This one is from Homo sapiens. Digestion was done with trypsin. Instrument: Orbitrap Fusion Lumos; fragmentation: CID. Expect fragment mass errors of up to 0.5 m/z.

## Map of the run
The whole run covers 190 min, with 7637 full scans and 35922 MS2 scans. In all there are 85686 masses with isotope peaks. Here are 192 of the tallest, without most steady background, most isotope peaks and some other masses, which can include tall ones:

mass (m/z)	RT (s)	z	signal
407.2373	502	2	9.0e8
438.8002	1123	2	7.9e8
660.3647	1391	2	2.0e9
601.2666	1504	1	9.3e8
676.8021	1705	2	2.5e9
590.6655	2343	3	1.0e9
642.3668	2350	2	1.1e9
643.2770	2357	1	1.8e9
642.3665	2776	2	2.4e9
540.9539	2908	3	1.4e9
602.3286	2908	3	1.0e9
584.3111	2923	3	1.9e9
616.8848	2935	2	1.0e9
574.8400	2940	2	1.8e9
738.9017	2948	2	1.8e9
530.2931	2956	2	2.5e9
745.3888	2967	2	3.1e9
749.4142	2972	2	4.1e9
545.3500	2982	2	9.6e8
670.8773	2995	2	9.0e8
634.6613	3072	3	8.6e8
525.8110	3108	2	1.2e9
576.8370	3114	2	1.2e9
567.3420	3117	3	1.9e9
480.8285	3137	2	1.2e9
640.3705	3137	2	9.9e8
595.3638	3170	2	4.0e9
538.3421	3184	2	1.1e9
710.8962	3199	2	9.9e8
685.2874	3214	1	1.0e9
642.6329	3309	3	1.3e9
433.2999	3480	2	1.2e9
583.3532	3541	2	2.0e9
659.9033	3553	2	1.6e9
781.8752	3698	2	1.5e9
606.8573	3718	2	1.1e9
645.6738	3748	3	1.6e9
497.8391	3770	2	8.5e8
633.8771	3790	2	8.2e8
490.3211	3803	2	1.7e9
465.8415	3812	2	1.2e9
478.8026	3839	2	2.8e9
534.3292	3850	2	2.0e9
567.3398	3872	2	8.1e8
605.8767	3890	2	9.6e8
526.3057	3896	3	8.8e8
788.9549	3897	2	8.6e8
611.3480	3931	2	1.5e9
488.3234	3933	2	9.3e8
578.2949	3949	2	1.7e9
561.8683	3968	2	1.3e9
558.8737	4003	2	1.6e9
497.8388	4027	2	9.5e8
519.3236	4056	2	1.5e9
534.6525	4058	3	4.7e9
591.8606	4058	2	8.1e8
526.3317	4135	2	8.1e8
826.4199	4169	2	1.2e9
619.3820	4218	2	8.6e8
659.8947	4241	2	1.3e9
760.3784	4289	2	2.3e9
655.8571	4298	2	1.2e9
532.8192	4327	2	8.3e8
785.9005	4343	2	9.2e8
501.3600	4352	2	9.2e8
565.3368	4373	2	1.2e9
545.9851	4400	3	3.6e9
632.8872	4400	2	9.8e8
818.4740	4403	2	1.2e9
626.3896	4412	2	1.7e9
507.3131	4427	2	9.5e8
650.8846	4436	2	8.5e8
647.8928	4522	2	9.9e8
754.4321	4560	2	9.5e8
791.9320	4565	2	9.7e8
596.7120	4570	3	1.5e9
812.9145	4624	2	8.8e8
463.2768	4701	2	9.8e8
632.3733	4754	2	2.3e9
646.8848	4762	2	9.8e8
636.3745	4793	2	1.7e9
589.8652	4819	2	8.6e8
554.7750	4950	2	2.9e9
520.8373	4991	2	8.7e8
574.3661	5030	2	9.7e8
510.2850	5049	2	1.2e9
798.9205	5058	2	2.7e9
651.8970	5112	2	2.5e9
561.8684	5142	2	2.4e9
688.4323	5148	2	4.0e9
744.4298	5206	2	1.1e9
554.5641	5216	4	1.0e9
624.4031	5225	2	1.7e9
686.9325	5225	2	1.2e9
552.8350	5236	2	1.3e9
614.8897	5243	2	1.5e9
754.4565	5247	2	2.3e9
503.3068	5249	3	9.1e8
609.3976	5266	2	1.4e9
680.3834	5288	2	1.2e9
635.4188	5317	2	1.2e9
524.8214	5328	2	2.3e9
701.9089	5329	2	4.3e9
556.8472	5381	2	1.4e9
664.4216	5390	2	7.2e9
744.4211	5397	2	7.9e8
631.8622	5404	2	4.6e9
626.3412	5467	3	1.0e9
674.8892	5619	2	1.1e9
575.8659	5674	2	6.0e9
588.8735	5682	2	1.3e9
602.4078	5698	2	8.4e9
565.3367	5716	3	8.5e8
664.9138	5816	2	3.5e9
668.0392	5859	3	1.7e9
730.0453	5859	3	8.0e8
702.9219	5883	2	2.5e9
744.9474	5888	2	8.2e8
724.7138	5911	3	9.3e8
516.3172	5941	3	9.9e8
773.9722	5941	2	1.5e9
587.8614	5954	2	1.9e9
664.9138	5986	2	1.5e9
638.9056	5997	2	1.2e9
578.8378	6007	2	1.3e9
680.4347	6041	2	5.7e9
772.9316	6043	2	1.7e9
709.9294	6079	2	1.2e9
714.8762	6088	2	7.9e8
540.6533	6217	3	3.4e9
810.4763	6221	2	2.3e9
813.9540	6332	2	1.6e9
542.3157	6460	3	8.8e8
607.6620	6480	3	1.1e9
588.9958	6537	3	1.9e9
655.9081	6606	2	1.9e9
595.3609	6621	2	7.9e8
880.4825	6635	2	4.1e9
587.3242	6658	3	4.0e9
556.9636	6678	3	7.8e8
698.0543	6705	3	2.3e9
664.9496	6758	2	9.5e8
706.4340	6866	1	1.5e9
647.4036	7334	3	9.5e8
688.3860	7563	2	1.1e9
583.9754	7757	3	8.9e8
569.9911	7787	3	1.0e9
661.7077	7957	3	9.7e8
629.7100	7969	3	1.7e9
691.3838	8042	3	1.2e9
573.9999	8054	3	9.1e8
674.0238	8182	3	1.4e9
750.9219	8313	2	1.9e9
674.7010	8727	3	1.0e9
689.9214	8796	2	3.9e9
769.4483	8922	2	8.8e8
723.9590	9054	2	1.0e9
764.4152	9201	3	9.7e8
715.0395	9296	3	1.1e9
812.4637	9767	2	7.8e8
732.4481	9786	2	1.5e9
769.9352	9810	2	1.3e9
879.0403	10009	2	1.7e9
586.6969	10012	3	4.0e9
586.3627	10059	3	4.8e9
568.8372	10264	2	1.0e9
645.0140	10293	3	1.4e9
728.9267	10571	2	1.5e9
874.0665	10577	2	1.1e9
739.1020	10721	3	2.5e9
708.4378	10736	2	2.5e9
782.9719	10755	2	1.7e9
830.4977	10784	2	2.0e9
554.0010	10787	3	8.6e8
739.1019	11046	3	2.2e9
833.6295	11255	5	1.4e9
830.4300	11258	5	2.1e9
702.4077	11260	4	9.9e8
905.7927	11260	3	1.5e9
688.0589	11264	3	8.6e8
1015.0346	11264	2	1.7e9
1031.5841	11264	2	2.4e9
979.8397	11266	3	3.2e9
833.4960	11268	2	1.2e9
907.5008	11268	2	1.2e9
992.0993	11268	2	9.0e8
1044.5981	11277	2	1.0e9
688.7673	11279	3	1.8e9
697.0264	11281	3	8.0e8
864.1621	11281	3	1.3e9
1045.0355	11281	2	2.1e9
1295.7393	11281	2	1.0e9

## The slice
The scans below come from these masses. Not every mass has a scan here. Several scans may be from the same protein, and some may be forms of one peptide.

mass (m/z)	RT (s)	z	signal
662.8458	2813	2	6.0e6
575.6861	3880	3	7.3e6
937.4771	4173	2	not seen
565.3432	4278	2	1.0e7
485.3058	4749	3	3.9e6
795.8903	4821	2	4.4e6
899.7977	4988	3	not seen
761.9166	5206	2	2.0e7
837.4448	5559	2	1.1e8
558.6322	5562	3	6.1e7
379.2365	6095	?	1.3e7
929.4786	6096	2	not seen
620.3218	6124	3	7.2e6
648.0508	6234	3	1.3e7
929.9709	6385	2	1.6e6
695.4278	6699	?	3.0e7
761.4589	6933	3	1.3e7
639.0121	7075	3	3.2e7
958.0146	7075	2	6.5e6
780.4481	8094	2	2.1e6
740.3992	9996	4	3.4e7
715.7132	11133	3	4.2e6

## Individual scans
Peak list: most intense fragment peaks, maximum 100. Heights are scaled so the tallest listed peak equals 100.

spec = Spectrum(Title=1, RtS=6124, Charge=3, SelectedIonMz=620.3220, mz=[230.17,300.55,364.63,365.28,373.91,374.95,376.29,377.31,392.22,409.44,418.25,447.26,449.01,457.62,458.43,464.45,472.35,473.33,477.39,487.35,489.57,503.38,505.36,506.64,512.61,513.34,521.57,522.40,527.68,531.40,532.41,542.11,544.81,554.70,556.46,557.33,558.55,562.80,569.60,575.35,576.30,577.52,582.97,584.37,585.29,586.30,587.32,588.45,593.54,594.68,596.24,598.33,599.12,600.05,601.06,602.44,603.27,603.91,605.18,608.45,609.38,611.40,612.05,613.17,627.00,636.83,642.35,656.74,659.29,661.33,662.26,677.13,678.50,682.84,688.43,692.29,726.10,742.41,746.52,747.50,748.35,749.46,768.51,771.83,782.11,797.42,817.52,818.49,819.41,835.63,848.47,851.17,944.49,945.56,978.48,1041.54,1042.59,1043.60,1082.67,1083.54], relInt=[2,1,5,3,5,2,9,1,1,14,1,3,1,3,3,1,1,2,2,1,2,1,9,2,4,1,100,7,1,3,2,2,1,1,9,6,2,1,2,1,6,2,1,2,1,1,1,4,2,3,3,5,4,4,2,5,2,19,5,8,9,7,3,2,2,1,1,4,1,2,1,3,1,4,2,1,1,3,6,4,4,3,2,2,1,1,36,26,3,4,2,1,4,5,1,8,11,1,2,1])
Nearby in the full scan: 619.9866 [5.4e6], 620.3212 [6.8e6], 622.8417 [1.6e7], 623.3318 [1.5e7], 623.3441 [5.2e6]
Ion assignments: {"b6^2": 409.44, "y9^2": 521.57, "b3": 531.40, "b5": 746.52, "b5 M+1": 747.50, "b6": 817.52, "y8": 944.49, "y9": 1041.54}
Interpretation: [TMT6plex]-MGLSQAPPVSWNGER as its M+1 isotope
Confidence in the match: good, 95%
Protein: Ubiquitin carboxyl-terminal hydrolase 36 (USP36, Q9P275)

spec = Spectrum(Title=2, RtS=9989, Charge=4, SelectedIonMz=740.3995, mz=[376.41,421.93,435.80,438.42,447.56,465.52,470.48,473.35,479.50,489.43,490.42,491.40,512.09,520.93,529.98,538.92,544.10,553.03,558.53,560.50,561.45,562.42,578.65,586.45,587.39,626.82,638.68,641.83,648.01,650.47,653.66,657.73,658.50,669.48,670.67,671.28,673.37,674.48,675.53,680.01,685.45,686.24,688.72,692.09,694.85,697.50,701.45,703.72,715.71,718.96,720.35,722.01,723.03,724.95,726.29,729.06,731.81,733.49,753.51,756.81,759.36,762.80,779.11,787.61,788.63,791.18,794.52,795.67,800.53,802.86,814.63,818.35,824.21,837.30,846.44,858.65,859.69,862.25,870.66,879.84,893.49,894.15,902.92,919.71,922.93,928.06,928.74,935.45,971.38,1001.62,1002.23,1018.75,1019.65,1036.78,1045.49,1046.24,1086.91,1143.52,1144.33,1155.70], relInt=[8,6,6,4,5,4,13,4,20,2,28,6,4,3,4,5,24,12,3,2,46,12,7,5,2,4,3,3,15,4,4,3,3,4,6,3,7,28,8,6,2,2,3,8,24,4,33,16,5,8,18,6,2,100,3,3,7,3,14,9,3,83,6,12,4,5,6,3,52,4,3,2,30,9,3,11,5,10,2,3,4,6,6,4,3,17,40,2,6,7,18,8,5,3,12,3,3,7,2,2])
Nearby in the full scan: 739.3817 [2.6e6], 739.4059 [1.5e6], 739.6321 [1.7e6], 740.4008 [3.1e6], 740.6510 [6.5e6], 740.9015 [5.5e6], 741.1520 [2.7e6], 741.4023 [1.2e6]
Ion assignments: {"y1": 376.41, "b6^2": 479.50, "y2": 490.42, "y2 M+1": 491.40, "b7^2": 553.03, "y3": 561.45, "y3 M+1": 562.42, "b3": 586.45, "b3 M+1": 587.39, "b14^3": 648.01, "y4": 674.48, "y4 M+1": 675.53, "y10^2": 685.45, "b15^3": 701.45, "b16^3": 724.95, "b4": 733.49, "b17^3": 762.80, "y5": 787.61, "y5 M+1": 788.63, "b18^3": 800.53, "b19^3": 824.21, "y6": 858.65, "y6 M+1": 859.69, "y14^2": 928.06, "y7": 1018.75, "y7 M+1": 1019.65, "y16^2": 1045.49, "y8": 1155.70}
Interpretation: [TMT6plex]-EVQM[Oxidation]HSFPLQFTLHC[Carbamidomethyl]ALLANK[TMT6plex]
Confidence in the match: firm, 99%
Protein: Leucine-rich PPR motif-containing protein, mitochondrial (LRPPRC, P42704)

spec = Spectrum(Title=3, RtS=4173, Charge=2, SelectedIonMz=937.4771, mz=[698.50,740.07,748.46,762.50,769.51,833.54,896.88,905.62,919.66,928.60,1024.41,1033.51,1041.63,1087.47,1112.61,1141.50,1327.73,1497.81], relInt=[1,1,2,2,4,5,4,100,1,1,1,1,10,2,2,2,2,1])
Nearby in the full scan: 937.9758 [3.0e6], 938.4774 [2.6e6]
Ion assignments: {"y6": 748.46, "b5": 762.50, "b6": 833.54, "y9": 1041.63, "y10": 1112.61, "y12": 1327.73}
Interpretation: [TMT6plex]-M[Oxidation]GLSQAPPVSWNGER
Confidence in the match: good, 90%
Protein: Ubiquitin carboxyl-terminal hydrolase 36 (USP36, Q9P275)

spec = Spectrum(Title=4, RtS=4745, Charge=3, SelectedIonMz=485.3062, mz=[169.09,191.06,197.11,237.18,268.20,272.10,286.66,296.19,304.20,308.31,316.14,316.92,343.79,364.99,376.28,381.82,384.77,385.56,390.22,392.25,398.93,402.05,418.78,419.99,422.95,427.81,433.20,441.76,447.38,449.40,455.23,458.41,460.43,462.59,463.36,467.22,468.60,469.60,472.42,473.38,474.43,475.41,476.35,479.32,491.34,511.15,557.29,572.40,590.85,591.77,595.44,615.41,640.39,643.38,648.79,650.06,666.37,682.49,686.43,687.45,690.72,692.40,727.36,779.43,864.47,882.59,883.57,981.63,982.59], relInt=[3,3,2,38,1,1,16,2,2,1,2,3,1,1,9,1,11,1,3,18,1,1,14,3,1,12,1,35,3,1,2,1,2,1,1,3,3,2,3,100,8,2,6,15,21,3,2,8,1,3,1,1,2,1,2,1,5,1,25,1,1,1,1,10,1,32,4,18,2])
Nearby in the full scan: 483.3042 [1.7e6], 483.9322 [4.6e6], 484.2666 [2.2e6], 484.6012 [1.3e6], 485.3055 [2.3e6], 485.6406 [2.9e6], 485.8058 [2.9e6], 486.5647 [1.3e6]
Ion assignments: {"y2^2": 237.18, "y3^2": 286.66, "y1": 376.28, "y5^2": 384.77, "b5^2": 392.25, "b6^2": 441.76, "y2": 473.38, "y2 M+1": 474.43, "prec-H2O^3": 479.32, "b7^2": 491.34, "b3": 557.29, "y3": 572.40, "b4": 686.43, "b4 M+1": 687.45, "b6": 882.59, "b6 M+1": 883.57, "b7": 981.63, "b7 M+1": 982.59}
Interpretation: [TMT6plex]-EVVEPVVPK[TMT6plex]
Confidence in the match: firm, 99%
Protein: Peroxisome proliferator-activated receptor gamma coactivator-related protein 1 (PPRC1, Q5VV67)

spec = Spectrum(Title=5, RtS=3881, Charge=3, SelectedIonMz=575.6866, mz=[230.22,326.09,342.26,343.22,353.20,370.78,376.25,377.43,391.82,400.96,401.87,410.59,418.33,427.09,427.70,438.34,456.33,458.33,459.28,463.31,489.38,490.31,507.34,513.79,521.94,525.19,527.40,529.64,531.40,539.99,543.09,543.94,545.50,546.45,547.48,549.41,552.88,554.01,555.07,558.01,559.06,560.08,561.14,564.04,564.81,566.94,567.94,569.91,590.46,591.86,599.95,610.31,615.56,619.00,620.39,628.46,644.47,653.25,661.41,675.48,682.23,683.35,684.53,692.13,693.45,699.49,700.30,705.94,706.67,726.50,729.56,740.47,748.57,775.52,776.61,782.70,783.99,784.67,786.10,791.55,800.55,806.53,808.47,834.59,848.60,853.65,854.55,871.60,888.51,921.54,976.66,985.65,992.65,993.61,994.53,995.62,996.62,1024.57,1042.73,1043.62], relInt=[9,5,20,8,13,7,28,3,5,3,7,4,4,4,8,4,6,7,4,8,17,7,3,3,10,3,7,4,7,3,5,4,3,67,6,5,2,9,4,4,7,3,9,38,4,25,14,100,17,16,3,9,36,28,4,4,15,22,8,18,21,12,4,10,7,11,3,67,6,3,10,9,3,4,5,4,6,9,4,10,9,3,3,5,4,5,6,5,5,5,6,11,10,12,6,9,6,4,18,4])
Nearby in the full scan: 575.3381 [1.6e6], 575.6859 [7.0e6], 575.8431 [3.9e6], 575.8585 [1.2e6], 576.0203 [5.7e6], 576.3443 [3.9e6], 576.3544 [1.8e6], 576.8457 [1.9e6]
Ion assignments: {"y4^2": 342.26, "y1": 376.25, "y1 M+1": 377.43, "b2-H2O": 438.34, "b2": 456.33, "y7^2": 463.31, "y2": 489.38, "y2 M+1": 490.31, "b9^2": 521.94, "b3": 527.40, "y3": 546.45, "y3 M+1": 547.48, "y9^2": 549.41, "prec-H2O^3": 569.91, "b10^2": 590.46, "y10^2": 599.95, "b11^2": 619.00, "b4": 628.46, "b12^2": 675.48, "y12^2": 692.13, "b5": 699.49, "b5 M+1": 700.30, "y5": 740.47, "b6": 800.55, "y6": 854.55, "b7": 871.60, "b8": 985.65, "b9": 1042.73, "b9 M+1": 1043.62}
Interpretation: [TMT6plex]-LLATATANGHGLK[TMT6plex]
Confidence in the match: firm, 99%
Protein: Ubiquitin carboxyl-terminal hydrolase 36 (USP36, Q9P275)

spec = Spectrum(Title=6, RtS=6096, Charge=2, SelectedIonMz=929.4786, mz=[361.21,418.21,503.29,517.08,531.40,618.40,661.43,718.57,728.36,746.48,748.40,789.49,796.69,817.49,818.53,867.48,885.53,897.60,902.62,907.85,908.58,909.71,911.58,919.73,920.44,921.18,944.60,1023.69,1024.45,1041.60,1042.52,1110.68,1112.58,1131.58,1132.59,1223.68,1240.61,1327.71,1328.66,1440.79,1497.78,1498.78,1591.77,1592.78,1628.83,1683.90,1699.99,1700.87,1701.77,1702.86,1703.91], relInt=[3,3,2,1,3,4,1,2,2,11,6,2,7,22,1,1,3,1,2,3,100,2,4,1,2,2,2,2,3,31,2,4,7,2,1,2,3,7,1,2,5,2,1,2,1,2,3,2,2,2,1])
Relative to scan 3, the neutral mass is about 16.00 Da lighter. Shared peaks include scan 3's y6, y9, y10 and y12. Moved by the same mass: scan 3's b5 to 746.48, b6 to 817.49.
Ion assignments: {"b2": 418.21, "a3": 503.29, "b3": 531.40, "b4": 618.40, "b5": 746.48, "y6": 748.40, "a6": 789.49, "b6": 817.49, "b6 M+1": 818.53, "y8": 944.60, "y9-NH3": 1024.45, "y9": 1041.60, "y9 M+1": 1042.52, "b9": 1110.68, "y10": 1112.58, "y11": 1240.61, "y12": 1327.71, "y12 M+1": 1328.66, "b14": 1683.90}
Interpretation: [TMT6plex]-MGLSQAPPVSWNGER
Confidence in the match: firm, 99%
Protein: Ubiquitin carboxyl-terminal hydrolase 36 (USP36, Q9P275)

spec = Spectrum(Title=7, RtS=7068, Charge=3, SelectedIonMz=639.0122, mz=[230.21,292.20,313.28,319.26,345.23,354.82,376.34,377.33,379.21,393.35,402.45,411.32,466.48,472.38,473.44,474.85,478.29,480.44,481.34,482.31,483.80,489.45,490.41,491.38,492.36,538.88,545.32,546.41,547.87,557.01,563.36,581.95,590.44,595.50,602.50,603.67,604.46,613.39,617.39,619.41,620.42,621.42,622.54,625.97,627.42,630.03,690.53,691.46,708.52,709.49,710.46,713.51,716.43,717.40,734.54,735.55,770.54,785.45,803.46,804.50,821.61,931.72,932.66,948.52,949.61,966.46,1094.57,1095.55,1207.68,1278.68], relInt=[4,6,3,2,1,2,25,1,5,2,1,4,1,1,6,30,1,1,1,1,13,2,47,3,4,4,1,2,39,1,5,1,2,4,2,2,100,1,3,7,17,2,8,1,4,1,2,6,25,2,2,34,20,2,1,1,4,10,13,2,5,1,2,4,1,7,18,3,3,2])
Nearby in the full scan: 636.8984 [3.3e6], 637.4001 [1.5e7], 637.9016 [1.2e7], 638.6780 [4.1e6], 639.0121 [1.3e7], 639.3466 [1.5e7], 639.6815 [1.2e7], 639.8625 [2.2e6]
Ion assignments: {"y1": 376.34, "y1 M+1": 377.33, "y5^2": 411.32, "y2-NH3": 473.44, "b6-H2O^2": 474.85, "b6^2": 483.80, "y2": 490.41, "y2 M+1": 491.38, "b7-H2O^2": 538.88, "b7^2": 547.87, "b8-H2O^2": 595.50, "b8^2": 604.46, "b3": 617.39, "y3-H2O": 619.41, "y3-NH3": 620.42, "y3-NH3 M+1": 621.42, "y4-NH3": 691.46, "y4": 708.52, "y4 M+1": 709.49, "b10^2": 713.51, "b4": 716.43, "b4 M+1": 717.40, "b5-H2O": 785.45, "b5": 803.46, "y5": 821.61, "y6-NH3": 932.66, "b6-H2O": 948.52, "b6": 966.46, "b7": 1094.57, "b7 M+1": 1095.55, "b8": 1207.68, "b9": 1278.68}
Interpretation: [TMT6plex]-EEEVSYQLAFNK[TMT6plex]
Confidence in the match: firm, 99%
Protein: Exocyst complex component 1 (EXOC1, Q9NV70)

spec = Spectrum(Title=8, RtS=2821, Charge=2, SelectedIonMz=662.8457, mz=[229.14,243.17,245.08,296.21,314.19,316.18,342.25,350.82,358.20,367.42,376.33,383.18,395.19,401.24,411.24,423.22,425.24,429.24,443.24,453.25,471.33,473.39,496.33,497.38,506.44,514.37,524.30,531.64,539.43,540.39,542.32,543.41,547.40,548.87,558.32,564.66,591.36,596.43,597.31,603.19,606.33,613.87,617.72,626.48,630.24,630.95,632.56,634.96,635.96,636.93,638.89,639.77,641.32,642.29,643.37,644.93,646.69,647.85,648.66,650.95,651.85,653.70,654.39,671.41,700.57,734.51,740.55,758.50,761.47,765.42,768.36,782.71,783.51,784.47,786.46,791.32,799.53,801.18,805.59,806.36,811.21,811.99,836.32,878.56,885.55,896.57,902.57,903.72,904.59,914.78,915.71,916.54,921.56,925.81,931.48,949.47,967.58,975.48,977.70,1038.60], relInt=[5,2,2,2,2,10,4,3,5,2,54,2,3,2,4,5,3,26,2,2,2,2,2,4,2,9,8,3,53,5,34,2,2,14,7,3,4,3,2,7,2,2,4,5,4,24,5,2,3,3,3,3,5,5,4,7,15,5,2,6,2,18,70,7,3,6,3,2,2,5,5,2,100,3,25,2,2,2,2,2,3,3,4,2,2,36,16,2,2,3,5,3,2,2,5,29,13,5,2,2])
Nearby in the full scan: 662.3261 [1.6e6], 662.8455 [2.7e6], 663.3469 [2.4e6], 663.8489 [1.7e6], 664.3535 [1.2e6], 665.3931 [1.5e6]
Ion assignments: {"b2": 229.14, "b3": 358.20, "y1": 376.33, "b4-H2O": 411.24, "b4": 429.24, "a5": 514.37, "b5-H2O": 524.30, "y2": 539.43, "y2 M+1": 540.39, "b5": 542.32, "b5 M+1": 543.41, "y7^2": 548.87, "prec-H2O^2": 653.70, "b6": 671.41, "y4-H2O": 765.42, "b7-H2O": 768.36, "y4": 783.51, "y4 M+1": 784.47, "b7": 786.46, "y5-H2O": 878.56, "y5": 896.57, "b8-H2O": 931.48, "b8": 949.47, "y6": 967.58}
Interpretation: LDEALEDYK[TMT6plex]
Confidence in the match: firm, 99%
Protein: Tetratricopeptide repeat protein 1 (TTC1, Q99614)

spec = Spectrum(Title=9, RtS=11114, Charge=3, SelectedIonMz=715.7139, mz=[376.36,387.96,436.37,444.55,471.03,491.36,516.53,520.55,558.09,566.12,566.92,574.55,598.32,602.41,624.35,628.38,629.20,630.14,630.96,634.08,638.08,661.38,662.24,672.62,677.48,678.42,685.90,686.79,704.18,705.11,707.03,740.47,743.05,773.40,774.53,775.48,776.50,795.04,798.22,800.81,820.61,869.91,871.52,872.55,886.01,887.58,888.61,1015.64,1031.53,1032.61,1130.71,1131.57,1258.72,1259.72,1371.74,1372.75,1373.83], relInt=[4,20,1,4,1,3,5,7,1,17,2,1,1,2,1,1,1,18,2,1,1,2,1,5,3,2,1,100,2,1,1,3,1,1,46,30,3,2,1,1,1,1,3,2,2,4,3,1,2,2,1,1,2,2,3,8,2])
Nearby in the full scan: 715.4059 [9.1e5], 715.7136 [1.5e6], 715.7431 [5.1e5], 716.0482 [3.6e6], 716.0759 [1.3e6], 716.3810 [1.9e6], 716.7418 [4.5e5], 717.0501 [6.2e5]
Ion assignments: {"y1": 376.36, "y4^2": 387.96, "y5^2": 444.55, "y2": 491.36, "b7^2": 516.53, "b8^2": 566.12, "b9^2": 630.14, "y3": 677.48, "y3 M+1": 678.42, "b10^2": 686.79, "b5-H2O": 740.47, "y4": 774.53, "y4 M+1": 775.48, "b6": 871.52, "b6 M+1": 872.55, "y5": 887.58, "y5 M+1": 888.61, "b9": 1258.72, "b9 M+1": 1259.72, "b10": 1371.74}
Interpretation: [TMT6plex]-MEGNPIC[Carbamidomethyl]VQIPWDK[TMT6plex]
Confidence in the match: firm, 99%
Protein: Cryptochrome-1 (CRY1, Q16526)

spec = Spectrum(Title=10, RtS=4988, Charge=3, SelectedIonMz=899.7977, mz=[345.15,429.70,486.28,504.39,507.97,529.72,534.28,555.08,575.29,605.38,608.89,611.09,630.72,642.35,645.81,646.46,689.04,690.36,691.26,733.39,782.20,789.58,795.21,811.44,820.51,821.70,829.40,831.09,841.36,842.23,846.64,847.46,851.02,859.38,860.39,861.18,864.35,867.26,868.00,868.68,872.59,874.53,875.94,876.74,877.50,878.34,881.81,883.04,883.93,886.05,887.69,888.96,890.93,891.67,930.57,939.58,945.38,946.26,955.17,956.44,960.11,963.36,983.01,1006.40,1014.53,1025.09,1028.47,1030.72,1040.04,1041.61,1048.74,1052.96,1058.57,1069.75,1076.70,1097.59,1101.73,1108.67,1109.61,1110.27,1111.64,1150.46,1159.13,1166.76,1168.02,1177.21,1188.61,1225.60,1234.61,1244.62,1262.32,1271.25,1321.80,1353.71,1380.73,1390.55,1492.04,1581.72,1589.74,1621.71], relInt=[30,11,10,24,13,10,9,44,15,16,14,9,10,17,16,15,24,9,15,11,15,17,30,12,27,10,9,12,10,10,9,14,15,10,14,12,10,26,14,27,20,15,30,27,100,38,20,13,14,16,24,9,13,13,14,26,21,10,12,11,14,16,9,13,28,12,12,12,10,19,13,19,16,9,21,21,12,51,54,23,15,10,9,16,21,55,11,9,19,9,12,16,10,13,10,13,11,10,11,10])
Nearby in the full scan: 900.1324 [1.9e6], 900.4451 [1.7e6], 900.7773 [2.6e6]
Ion assignments: {"b1": 345.15, "y2": 504.39, "y8^2": 507.97, "y3": 575.29, "b4": 642.35, "y4": 646.46, "y12^2": 689.04, "y5": 733.39, "b5": 789.58, "y15^2": 811.44, "y6": 820.51, "y6 M+1": 821.70, "y16^2": 868.00, "y7": 877.50, "y7 M+1": 878.34, "b17^2": 939.58, "y18^2": 955.17, "b18^2": 983.01, "y8": 1014.53, "y19^2": 1028.47, "b8-H2O": 1058.57, "b8": 1076.70, "b21^2": 1097.59, "y9": 1101.73, "y22^2": 1177.21, "y10": 1188.61, "b10": 1234.61, "b11": 1321.80, "y15": 1621.71}
Interpretation: [TMT6plex]-DPSLFSSLSASSTSSHGSSAAQK[TMT6plex]
Confidence in the match: firm, 99%
Protein: Ankyrin repeat domain-containing protein 11 (ANKRD11, Q6UB99)

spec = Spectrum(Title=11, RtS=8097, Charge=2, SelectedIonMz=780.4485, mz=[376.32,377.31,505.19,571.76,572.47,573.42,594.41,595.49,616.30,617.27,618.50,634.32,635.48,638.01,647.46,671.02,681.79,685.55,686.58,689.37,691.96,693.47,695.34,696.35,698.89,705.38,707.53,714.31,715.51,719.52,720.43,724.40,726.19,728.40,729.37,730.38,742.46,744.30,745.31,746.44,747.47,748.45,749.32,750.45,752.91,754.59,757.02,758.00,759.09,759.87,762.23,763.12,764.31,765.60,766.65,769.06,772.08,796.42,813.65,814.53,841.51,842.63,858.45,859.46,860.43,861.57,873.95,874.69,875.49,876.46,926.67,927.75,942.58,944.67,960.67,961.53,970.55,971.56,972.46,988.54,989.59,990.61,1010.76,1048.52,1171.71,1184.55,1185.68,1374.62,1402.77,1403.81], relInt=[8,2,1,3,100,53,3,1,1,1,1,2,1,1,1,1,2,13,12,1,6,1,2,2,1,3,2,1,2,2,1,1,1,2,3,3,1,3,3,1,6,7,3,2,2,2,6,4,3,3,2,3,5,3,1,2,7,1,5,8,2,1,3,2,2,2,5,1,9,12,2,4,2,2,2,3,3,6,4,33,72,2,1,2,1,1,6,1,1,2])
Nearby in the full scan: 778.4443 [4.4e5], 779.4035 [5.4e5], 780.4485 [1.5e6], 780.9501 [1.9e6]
Ion assignments: {"y1": 376.32, "y1 M+1": 377.31, "y3": 572.47, "b5": 634.32, "y4": 685.55, "b6-H2O": 729.37, "b6": 747.47, "y5": 813.65, "b7-NH3": 858.45, "b7": 875.49, "y6": 926.67, "b8-H2O": 970.55, "b8-NH3": 971.56, "b8-NH3 M+1": 972.46, "b8": 988.54}
Interpretation: FIEDELQIPVK[TMT6plex]
Confidence in the match: firm, 99%
Protein: Adenylosuccinate synthetase isozyme 2 (ADSS2, P30520)

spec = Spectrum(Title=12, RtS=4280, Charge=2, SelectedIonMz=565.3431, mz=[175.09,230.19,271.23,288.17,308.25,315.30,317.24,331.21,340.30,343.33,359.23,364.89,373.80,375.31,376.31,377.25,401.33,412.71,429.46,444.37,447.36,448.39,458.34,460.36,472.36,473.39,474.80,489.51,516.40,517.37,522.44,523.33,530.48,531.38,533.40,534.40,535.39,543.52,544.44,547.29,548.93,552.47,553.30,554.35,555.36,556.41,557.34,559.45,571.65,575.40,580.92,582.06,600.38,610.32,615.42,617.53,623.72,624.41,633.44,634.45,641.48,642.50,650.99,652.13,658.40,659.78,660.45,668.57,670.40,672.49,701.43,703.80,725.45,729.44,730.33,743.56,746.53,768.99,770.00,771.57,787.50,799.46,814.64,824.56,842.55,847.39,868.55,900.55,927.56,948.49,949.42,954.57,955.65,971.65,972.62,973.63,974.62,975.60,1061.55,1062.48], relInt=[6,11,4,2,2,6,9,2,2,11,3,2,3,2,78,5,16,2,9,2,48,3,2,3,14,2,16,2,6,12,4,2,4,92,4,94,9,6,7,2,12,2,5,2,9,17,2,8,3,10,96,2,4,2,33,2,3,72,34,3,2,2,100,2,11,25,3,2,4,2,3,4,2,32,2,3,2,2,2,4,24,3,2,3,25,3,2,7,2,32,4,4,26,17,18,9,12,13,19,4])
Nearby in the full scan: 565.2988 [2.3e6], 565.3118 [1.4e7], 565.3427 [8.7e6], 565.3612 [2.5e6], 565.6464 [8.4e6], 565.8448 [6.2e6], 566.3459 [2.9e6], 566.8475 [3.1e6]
Ion assignments: {"y1": 175.09, "y2-NH3": 271.23, "y2": 288.17, "a1": 315.30, "b1": 343.33, "y3": 401.33, "a2": 444.37, "b2": 472.36, "b2 M+1": 473.39, "y4": 530.48, "prec-H2O^2": 556.41, "b3": 600.38, "y5": 658.40, "a4": 701.43, "b4": 729.44, "b4 M+1": 730.33, "y6": 787.50, "b5-H2O": 824.56, "b5": 842.55, "b6": 955.65}
Interpretation: [TMT6plex]-LEQELLR
Confidence in the match: tentative, 45%
Runners-up: [TMT6plex]-LEQEIIR, tentative, 45%
Protein: Coiled-coil domain-containing protein 137 (CCDC137, Q6PK04) (or a close relative)

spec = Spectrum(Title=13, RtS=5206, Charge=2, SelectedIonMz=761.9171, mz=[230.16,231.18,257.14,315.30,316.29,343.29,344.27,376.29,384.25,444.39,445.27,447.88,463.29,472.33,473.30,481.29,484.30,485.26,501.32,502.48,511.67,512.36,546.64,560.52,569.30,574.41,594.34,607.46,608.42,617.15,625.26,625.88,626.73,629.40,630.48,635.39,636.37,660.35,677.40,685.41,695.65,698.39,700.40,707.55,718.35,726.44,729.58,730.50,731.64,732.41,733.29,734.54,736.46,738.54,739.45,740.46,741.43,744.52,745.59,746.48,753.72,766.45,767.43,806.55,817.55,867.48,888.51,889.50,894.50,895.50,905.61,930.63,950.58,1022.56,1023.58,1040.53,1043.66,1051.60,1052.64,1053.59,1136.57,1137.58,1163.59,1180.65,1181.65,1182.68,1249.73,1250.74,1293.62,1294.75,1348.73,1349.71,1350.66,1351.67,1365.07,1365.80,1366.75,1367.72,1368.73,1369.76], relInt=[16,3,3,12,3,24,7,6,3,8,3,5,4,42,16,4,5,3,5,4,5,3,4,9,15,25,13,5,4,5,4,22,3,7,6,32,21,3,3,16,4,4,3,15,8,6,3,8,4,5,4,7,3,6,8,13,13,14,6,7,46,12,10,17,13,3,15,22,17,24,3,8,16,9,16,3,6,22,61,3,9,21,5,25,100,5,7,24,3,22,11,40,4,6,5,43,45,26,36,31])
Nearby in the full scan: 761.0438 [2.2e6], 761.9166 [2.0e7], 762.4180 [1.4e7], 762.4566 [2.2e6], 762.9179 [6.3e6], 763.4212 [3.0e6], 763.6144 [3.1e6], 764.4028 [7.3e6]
Ion assignments: {"y2-NH3": 257.14, "a1": 315.30, "b1": 343.29, "a2": 444.39, "b2": 472.33, "b2 M+1": 473.30, "y4-NH3": 484.30, "y4": 501.32, "a3": 607.46, "y5": 629.40, "b3": 635.39, "y6-H2O": 739.45, "y6-NH3": 740.46, "b4": 766.45, "y7": 888.51, "b5": 894.50, "b6": 1022.56, "y8": 1051.60, "b7": 1136.57, "y9-NH3": 1163.59, "y9": 1180.65, "b8": 1249.73, "b9": 1348.73}
Interpretation: [TMT6plex]-IEYMQQNLVR
Confidence in the match: firm, 99%
Protein: Box C/D snoRNA protein 1 (ZNHIT6, Q9NWK9)

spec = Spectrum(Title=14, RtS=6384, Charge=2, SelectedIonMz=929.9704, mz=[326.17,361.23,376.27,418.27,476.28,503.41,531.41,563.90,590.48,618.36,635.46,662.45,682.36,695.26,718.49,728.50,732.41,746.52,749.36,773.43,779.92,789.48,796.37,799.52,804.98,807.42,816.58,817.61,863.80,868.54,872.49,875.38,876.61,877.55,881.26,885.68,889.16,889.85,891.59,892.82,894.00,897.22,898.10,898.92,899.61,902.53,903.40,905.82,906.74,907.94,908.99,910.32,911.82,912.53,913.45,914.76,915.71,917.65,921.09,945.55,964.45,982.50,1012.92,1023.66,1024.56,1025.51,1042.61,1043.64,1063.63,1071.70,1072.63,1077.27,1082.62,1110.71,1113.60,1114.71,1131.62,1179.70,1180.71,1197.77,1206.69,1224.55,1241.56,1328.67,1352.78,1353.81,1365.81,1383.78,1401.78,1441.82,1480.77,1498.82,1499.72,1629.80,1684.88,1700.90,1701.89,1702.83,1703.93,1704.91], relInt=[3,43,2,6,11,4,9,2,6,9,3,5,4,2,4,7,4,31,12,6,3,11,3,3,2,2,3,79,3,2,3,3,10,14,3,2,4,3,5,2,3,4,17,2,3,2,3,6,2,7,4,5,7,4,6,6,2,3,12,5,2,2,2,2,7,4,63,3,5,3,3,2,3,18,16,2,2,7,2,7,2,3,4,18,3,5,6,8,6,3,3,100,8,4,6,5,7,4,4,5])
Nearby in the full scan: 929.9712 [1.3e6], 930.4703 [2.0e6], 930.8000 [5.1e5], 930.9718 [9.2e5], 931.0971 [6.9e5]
Against scan 6, the neutral mass is about 0.98 Da heavier. The peaks in common include scan 6's b2, b3, b4, b5, b6 and b9.
Ion assignments: {"y3 or b1": 361.23, "b2": 418.27, "y4": 476.28, "a3": 503.41, "b3": 531.41, "a4": 590.48, "b4": 618.36, "y5": 662.45, "a5": 718.49, "b5-H2O": 728.50, "y6-NH3": 732.41, "b5": 746.52, "y6": 749.36, "a6": 789.48, "b6-H2O": 799.52, "b6": 817.61, "prec-H2O^2": 921.09, "y8": 945.55, "y9-H2O": 1024.56, "y9": 1042.61, "y9 M+1": 1043.64, "b9": 1110.71, "y10": 1113.60, "y10 M+1": 1114.71, "b10-H2O": 1179.70, "b10": 1197.77, "y11": 1241.56, "y12": 1328.67, "b11-H2O": 1365.81, "b11": 1383.78, "y13": 1441.82, "y14": 1498.82, "y14 M+1": 1499.72, "b14": 1684.88}
Interpretation: [TMT6plex]-MGLSQAPPVSWN[Deamidated]GER
Confidence in the match: good, 90%
Protein: Ubiquitin carboxyl-terminal hydrolase 36 (USP36, Q9P275)

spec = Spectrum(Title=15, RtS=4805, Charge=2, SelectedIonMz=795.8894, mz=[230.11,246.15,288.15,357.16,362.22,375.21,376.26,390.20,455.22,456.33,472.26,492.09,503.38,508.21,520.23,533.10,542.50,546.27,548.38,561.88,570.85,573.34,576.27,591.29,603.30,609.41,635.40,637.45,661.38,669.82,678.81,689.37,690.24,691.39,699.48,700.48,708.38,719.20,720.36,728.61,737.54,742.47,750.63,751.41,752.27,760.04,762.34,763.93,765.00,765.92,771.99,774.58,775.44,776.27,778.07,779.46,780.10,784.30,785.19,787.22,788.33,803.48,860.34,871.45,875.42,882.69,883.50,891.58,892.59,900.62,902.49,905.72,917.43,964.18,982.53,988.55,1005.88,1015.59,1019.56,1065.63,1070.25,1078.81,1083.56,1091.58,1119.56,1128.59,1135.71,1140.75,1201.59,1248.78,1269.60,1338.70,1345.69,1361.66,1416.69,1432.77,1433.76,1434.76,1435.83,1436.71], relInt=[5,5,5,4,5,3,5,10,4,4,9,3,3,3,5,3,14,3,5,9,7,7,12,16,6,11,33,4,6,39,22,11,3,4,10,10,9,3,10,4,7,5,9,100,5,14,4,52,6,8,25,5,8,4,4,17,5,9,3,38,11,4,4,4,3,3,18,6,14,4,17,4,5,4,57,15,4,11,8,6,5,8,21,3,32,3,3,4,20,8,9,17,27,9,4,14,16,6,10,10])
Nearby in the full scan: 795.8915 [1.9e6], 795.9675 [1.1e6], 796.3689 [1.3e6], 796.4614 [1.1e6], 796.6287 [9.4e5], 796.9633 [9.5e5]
Ion assignments: {"y2": 246.15, "a1": 362.22, "y3": 375.21, "b1": 390.20, "y4-NH3": 455.22, "y4": 472.26, "a2": 548.38, "b2": 576.27, "y5": 603.30, "a3": 661.38, "b3": 689.37, "b3 M+1": 690.24, "a4": 775.44, "prec-H2O^2": 787.22, "b4": 803.48, "b5": 860.34, "y9": 902.49, "b6": 917.43, "b7": 988.55, "y10": 1015.59, "a8": 1091.58, "b8": 1119.56, "y11": 1201.59, "b10": 1345.69, "b11": 1416.69}
Interpretation: [TMT6plex]-C[Carbamidomethyl]WLNGGAMPEAR
Confidence in the match: firm, 99%
Protein: Protein phosphatase 1 regulatory subunit 12C (PPP1R12C, Q9BZL4)

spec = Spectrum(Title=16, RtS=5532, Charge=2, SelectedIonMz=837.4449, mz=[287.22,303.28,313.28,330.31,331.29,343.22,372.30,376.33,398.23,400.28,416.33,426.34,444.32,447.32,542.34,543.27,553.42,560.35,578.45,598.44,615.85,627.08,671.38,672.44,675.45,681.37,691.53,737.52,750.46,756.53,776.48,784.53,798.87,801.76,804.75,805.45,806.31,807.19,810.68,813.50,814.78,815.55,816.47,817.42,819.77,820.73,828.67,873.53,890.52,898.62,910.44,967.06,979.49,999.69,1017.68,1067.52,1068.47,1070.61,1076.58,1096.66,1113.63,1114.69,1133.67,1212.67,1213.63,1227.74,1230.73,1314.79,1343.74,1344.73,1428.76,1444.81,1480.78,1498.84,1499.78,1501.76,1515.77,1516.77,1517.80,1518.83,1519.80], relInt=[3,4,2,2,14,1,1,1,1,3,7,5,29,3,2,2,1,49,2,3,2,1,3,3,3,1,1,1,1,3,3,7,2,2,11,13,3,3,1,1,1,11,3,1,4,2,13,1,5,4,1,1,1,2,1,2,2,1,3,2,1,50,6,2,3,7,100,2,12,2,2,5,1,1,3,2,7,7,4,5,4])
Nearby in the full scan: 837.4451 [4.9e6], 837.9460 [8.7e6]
Ion assignments: {"a1": 303.28, "b1": 331.29, "a2": 416.33, "b2-H2O": 426.34, "b2": 444.32, "y4": 447.32, "y5-H2O": 542.34, "y5": 560.35, "b4": 598.44, "y11^2": 615.85, "y12^2": 672.44, "y6": 675.45, "a5": 756.53, "y7": 776.48, "b5": 784.53, "prec-H2O^2": 828.67, "y8": 890.52, "b6": 898.62, "b7": 999.69, "y9": 1076.58, "b8": 1114.69, "y10": 1133.67, "y11-NH3": 1213.63, "b9": 1227.74, "y11": 1230.73, "b10": 1314.79, "y12": 1343.74, "y12 M+1": 1344.73, "b11": 1428.76, "b12": 1499.78}
Interpretation: [TMT6plex]-TLPGWNTDISNAR
Confidence in the match: firm, 99%
Protein: Adenylosuccinate synthetase isozyme 2 (ADSS2, P30520)

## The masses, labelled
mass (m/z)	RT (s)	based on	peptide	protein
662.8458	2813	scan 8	LDEALEDYK[TMT6plex]	TTC1
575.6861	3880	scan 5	[TMT6plex]-LLATATANGHGLK[TMT6plex]	USP36
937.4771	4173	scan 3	[TMT6plex]-M[Oxidation]GLSQAPPVSWNGER	USP36
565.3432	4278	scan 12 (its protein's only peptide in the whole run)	[TMT6plex]-LEQELLR (I or L uncertain)	CCDC137 (or a close relative) (rests on one peptide)
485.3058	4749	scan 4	[TMT6plex]-EVVEPVVPK[TMT6plex]	PPRC1
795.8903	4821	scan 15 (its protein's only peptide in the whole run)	[TMT6plex]-C[Carbamidomethyl]WLNGGAMPEAR	PPP1R12C (rests on one peptide)
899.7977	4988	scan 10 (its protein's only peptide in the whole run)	[TMT6plex]-DPSLFSSLSASSTSSHGSSAAQK[TMT6plex]	ANKRD11 (rests on one peptide)
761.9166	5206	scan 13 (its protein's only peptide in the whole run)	[TMT6plex]-IEYMQQNLVR	ZNHIT6 (rests on one peptide)
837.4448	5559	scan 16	[TMT6plex]-TLPGWNTDISNAR	ADSS2
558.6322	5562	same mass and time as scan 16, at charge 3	[TMT6plex]-TLPGWNTDISNAR	ADSS2
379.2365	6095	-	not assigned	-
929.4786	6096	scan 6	[TMT6plex]-MGLSQAPPVSWNGER	USP36
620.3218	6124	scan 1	[TMT6plex]-MGLSQAPPVSWNGER as its M+1 isotope	USP36
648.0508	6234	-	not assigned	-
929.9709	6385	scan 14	[TMT6plex]-MGLSQAPPVSWN[Deamidated]GER	USP36
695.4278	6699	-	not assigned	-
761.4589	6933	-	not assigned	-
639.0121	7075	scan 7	[TMT6plex]-EEEVSYQLAFNK[TMT6plex]	EXOC1
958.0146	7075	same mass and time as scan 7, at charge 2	[TMT6plex]-EEEVSYQLAFNK[TMT6plex]	EXOC1
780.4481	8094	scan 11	FIEDELQIPVK[TMT6plex]	ADSS2
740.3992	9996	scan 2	[TMT6plex]-EVQM[Oxidation]HSFPLQFTLHC[Carbamidomethyl]ALLANK[TMT6plex]	LRPPRC
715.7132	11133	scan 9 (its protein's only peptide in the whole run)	[TMT6plex]-MEGNPIC[Carbamidomethyl]VQIPWDK[TMT6plex]	CRY1 (rests on one peptide)

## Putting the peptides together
- Scans 1, 3, 5, 6 and 14: 2 peptides of Ubiquitin carboxyl-terminal hydrolase 36 (USP36, Q9P275). These scans cover residues 585-597 and 1007-1021 of its 1123 residues.
- Scans 11 and 16: 2 peptides of Adenylosuccinate synthetase isozyme 2 (ADSS2, P30520). These scans cover residues 404-416 and 431-441 of its 456 residues.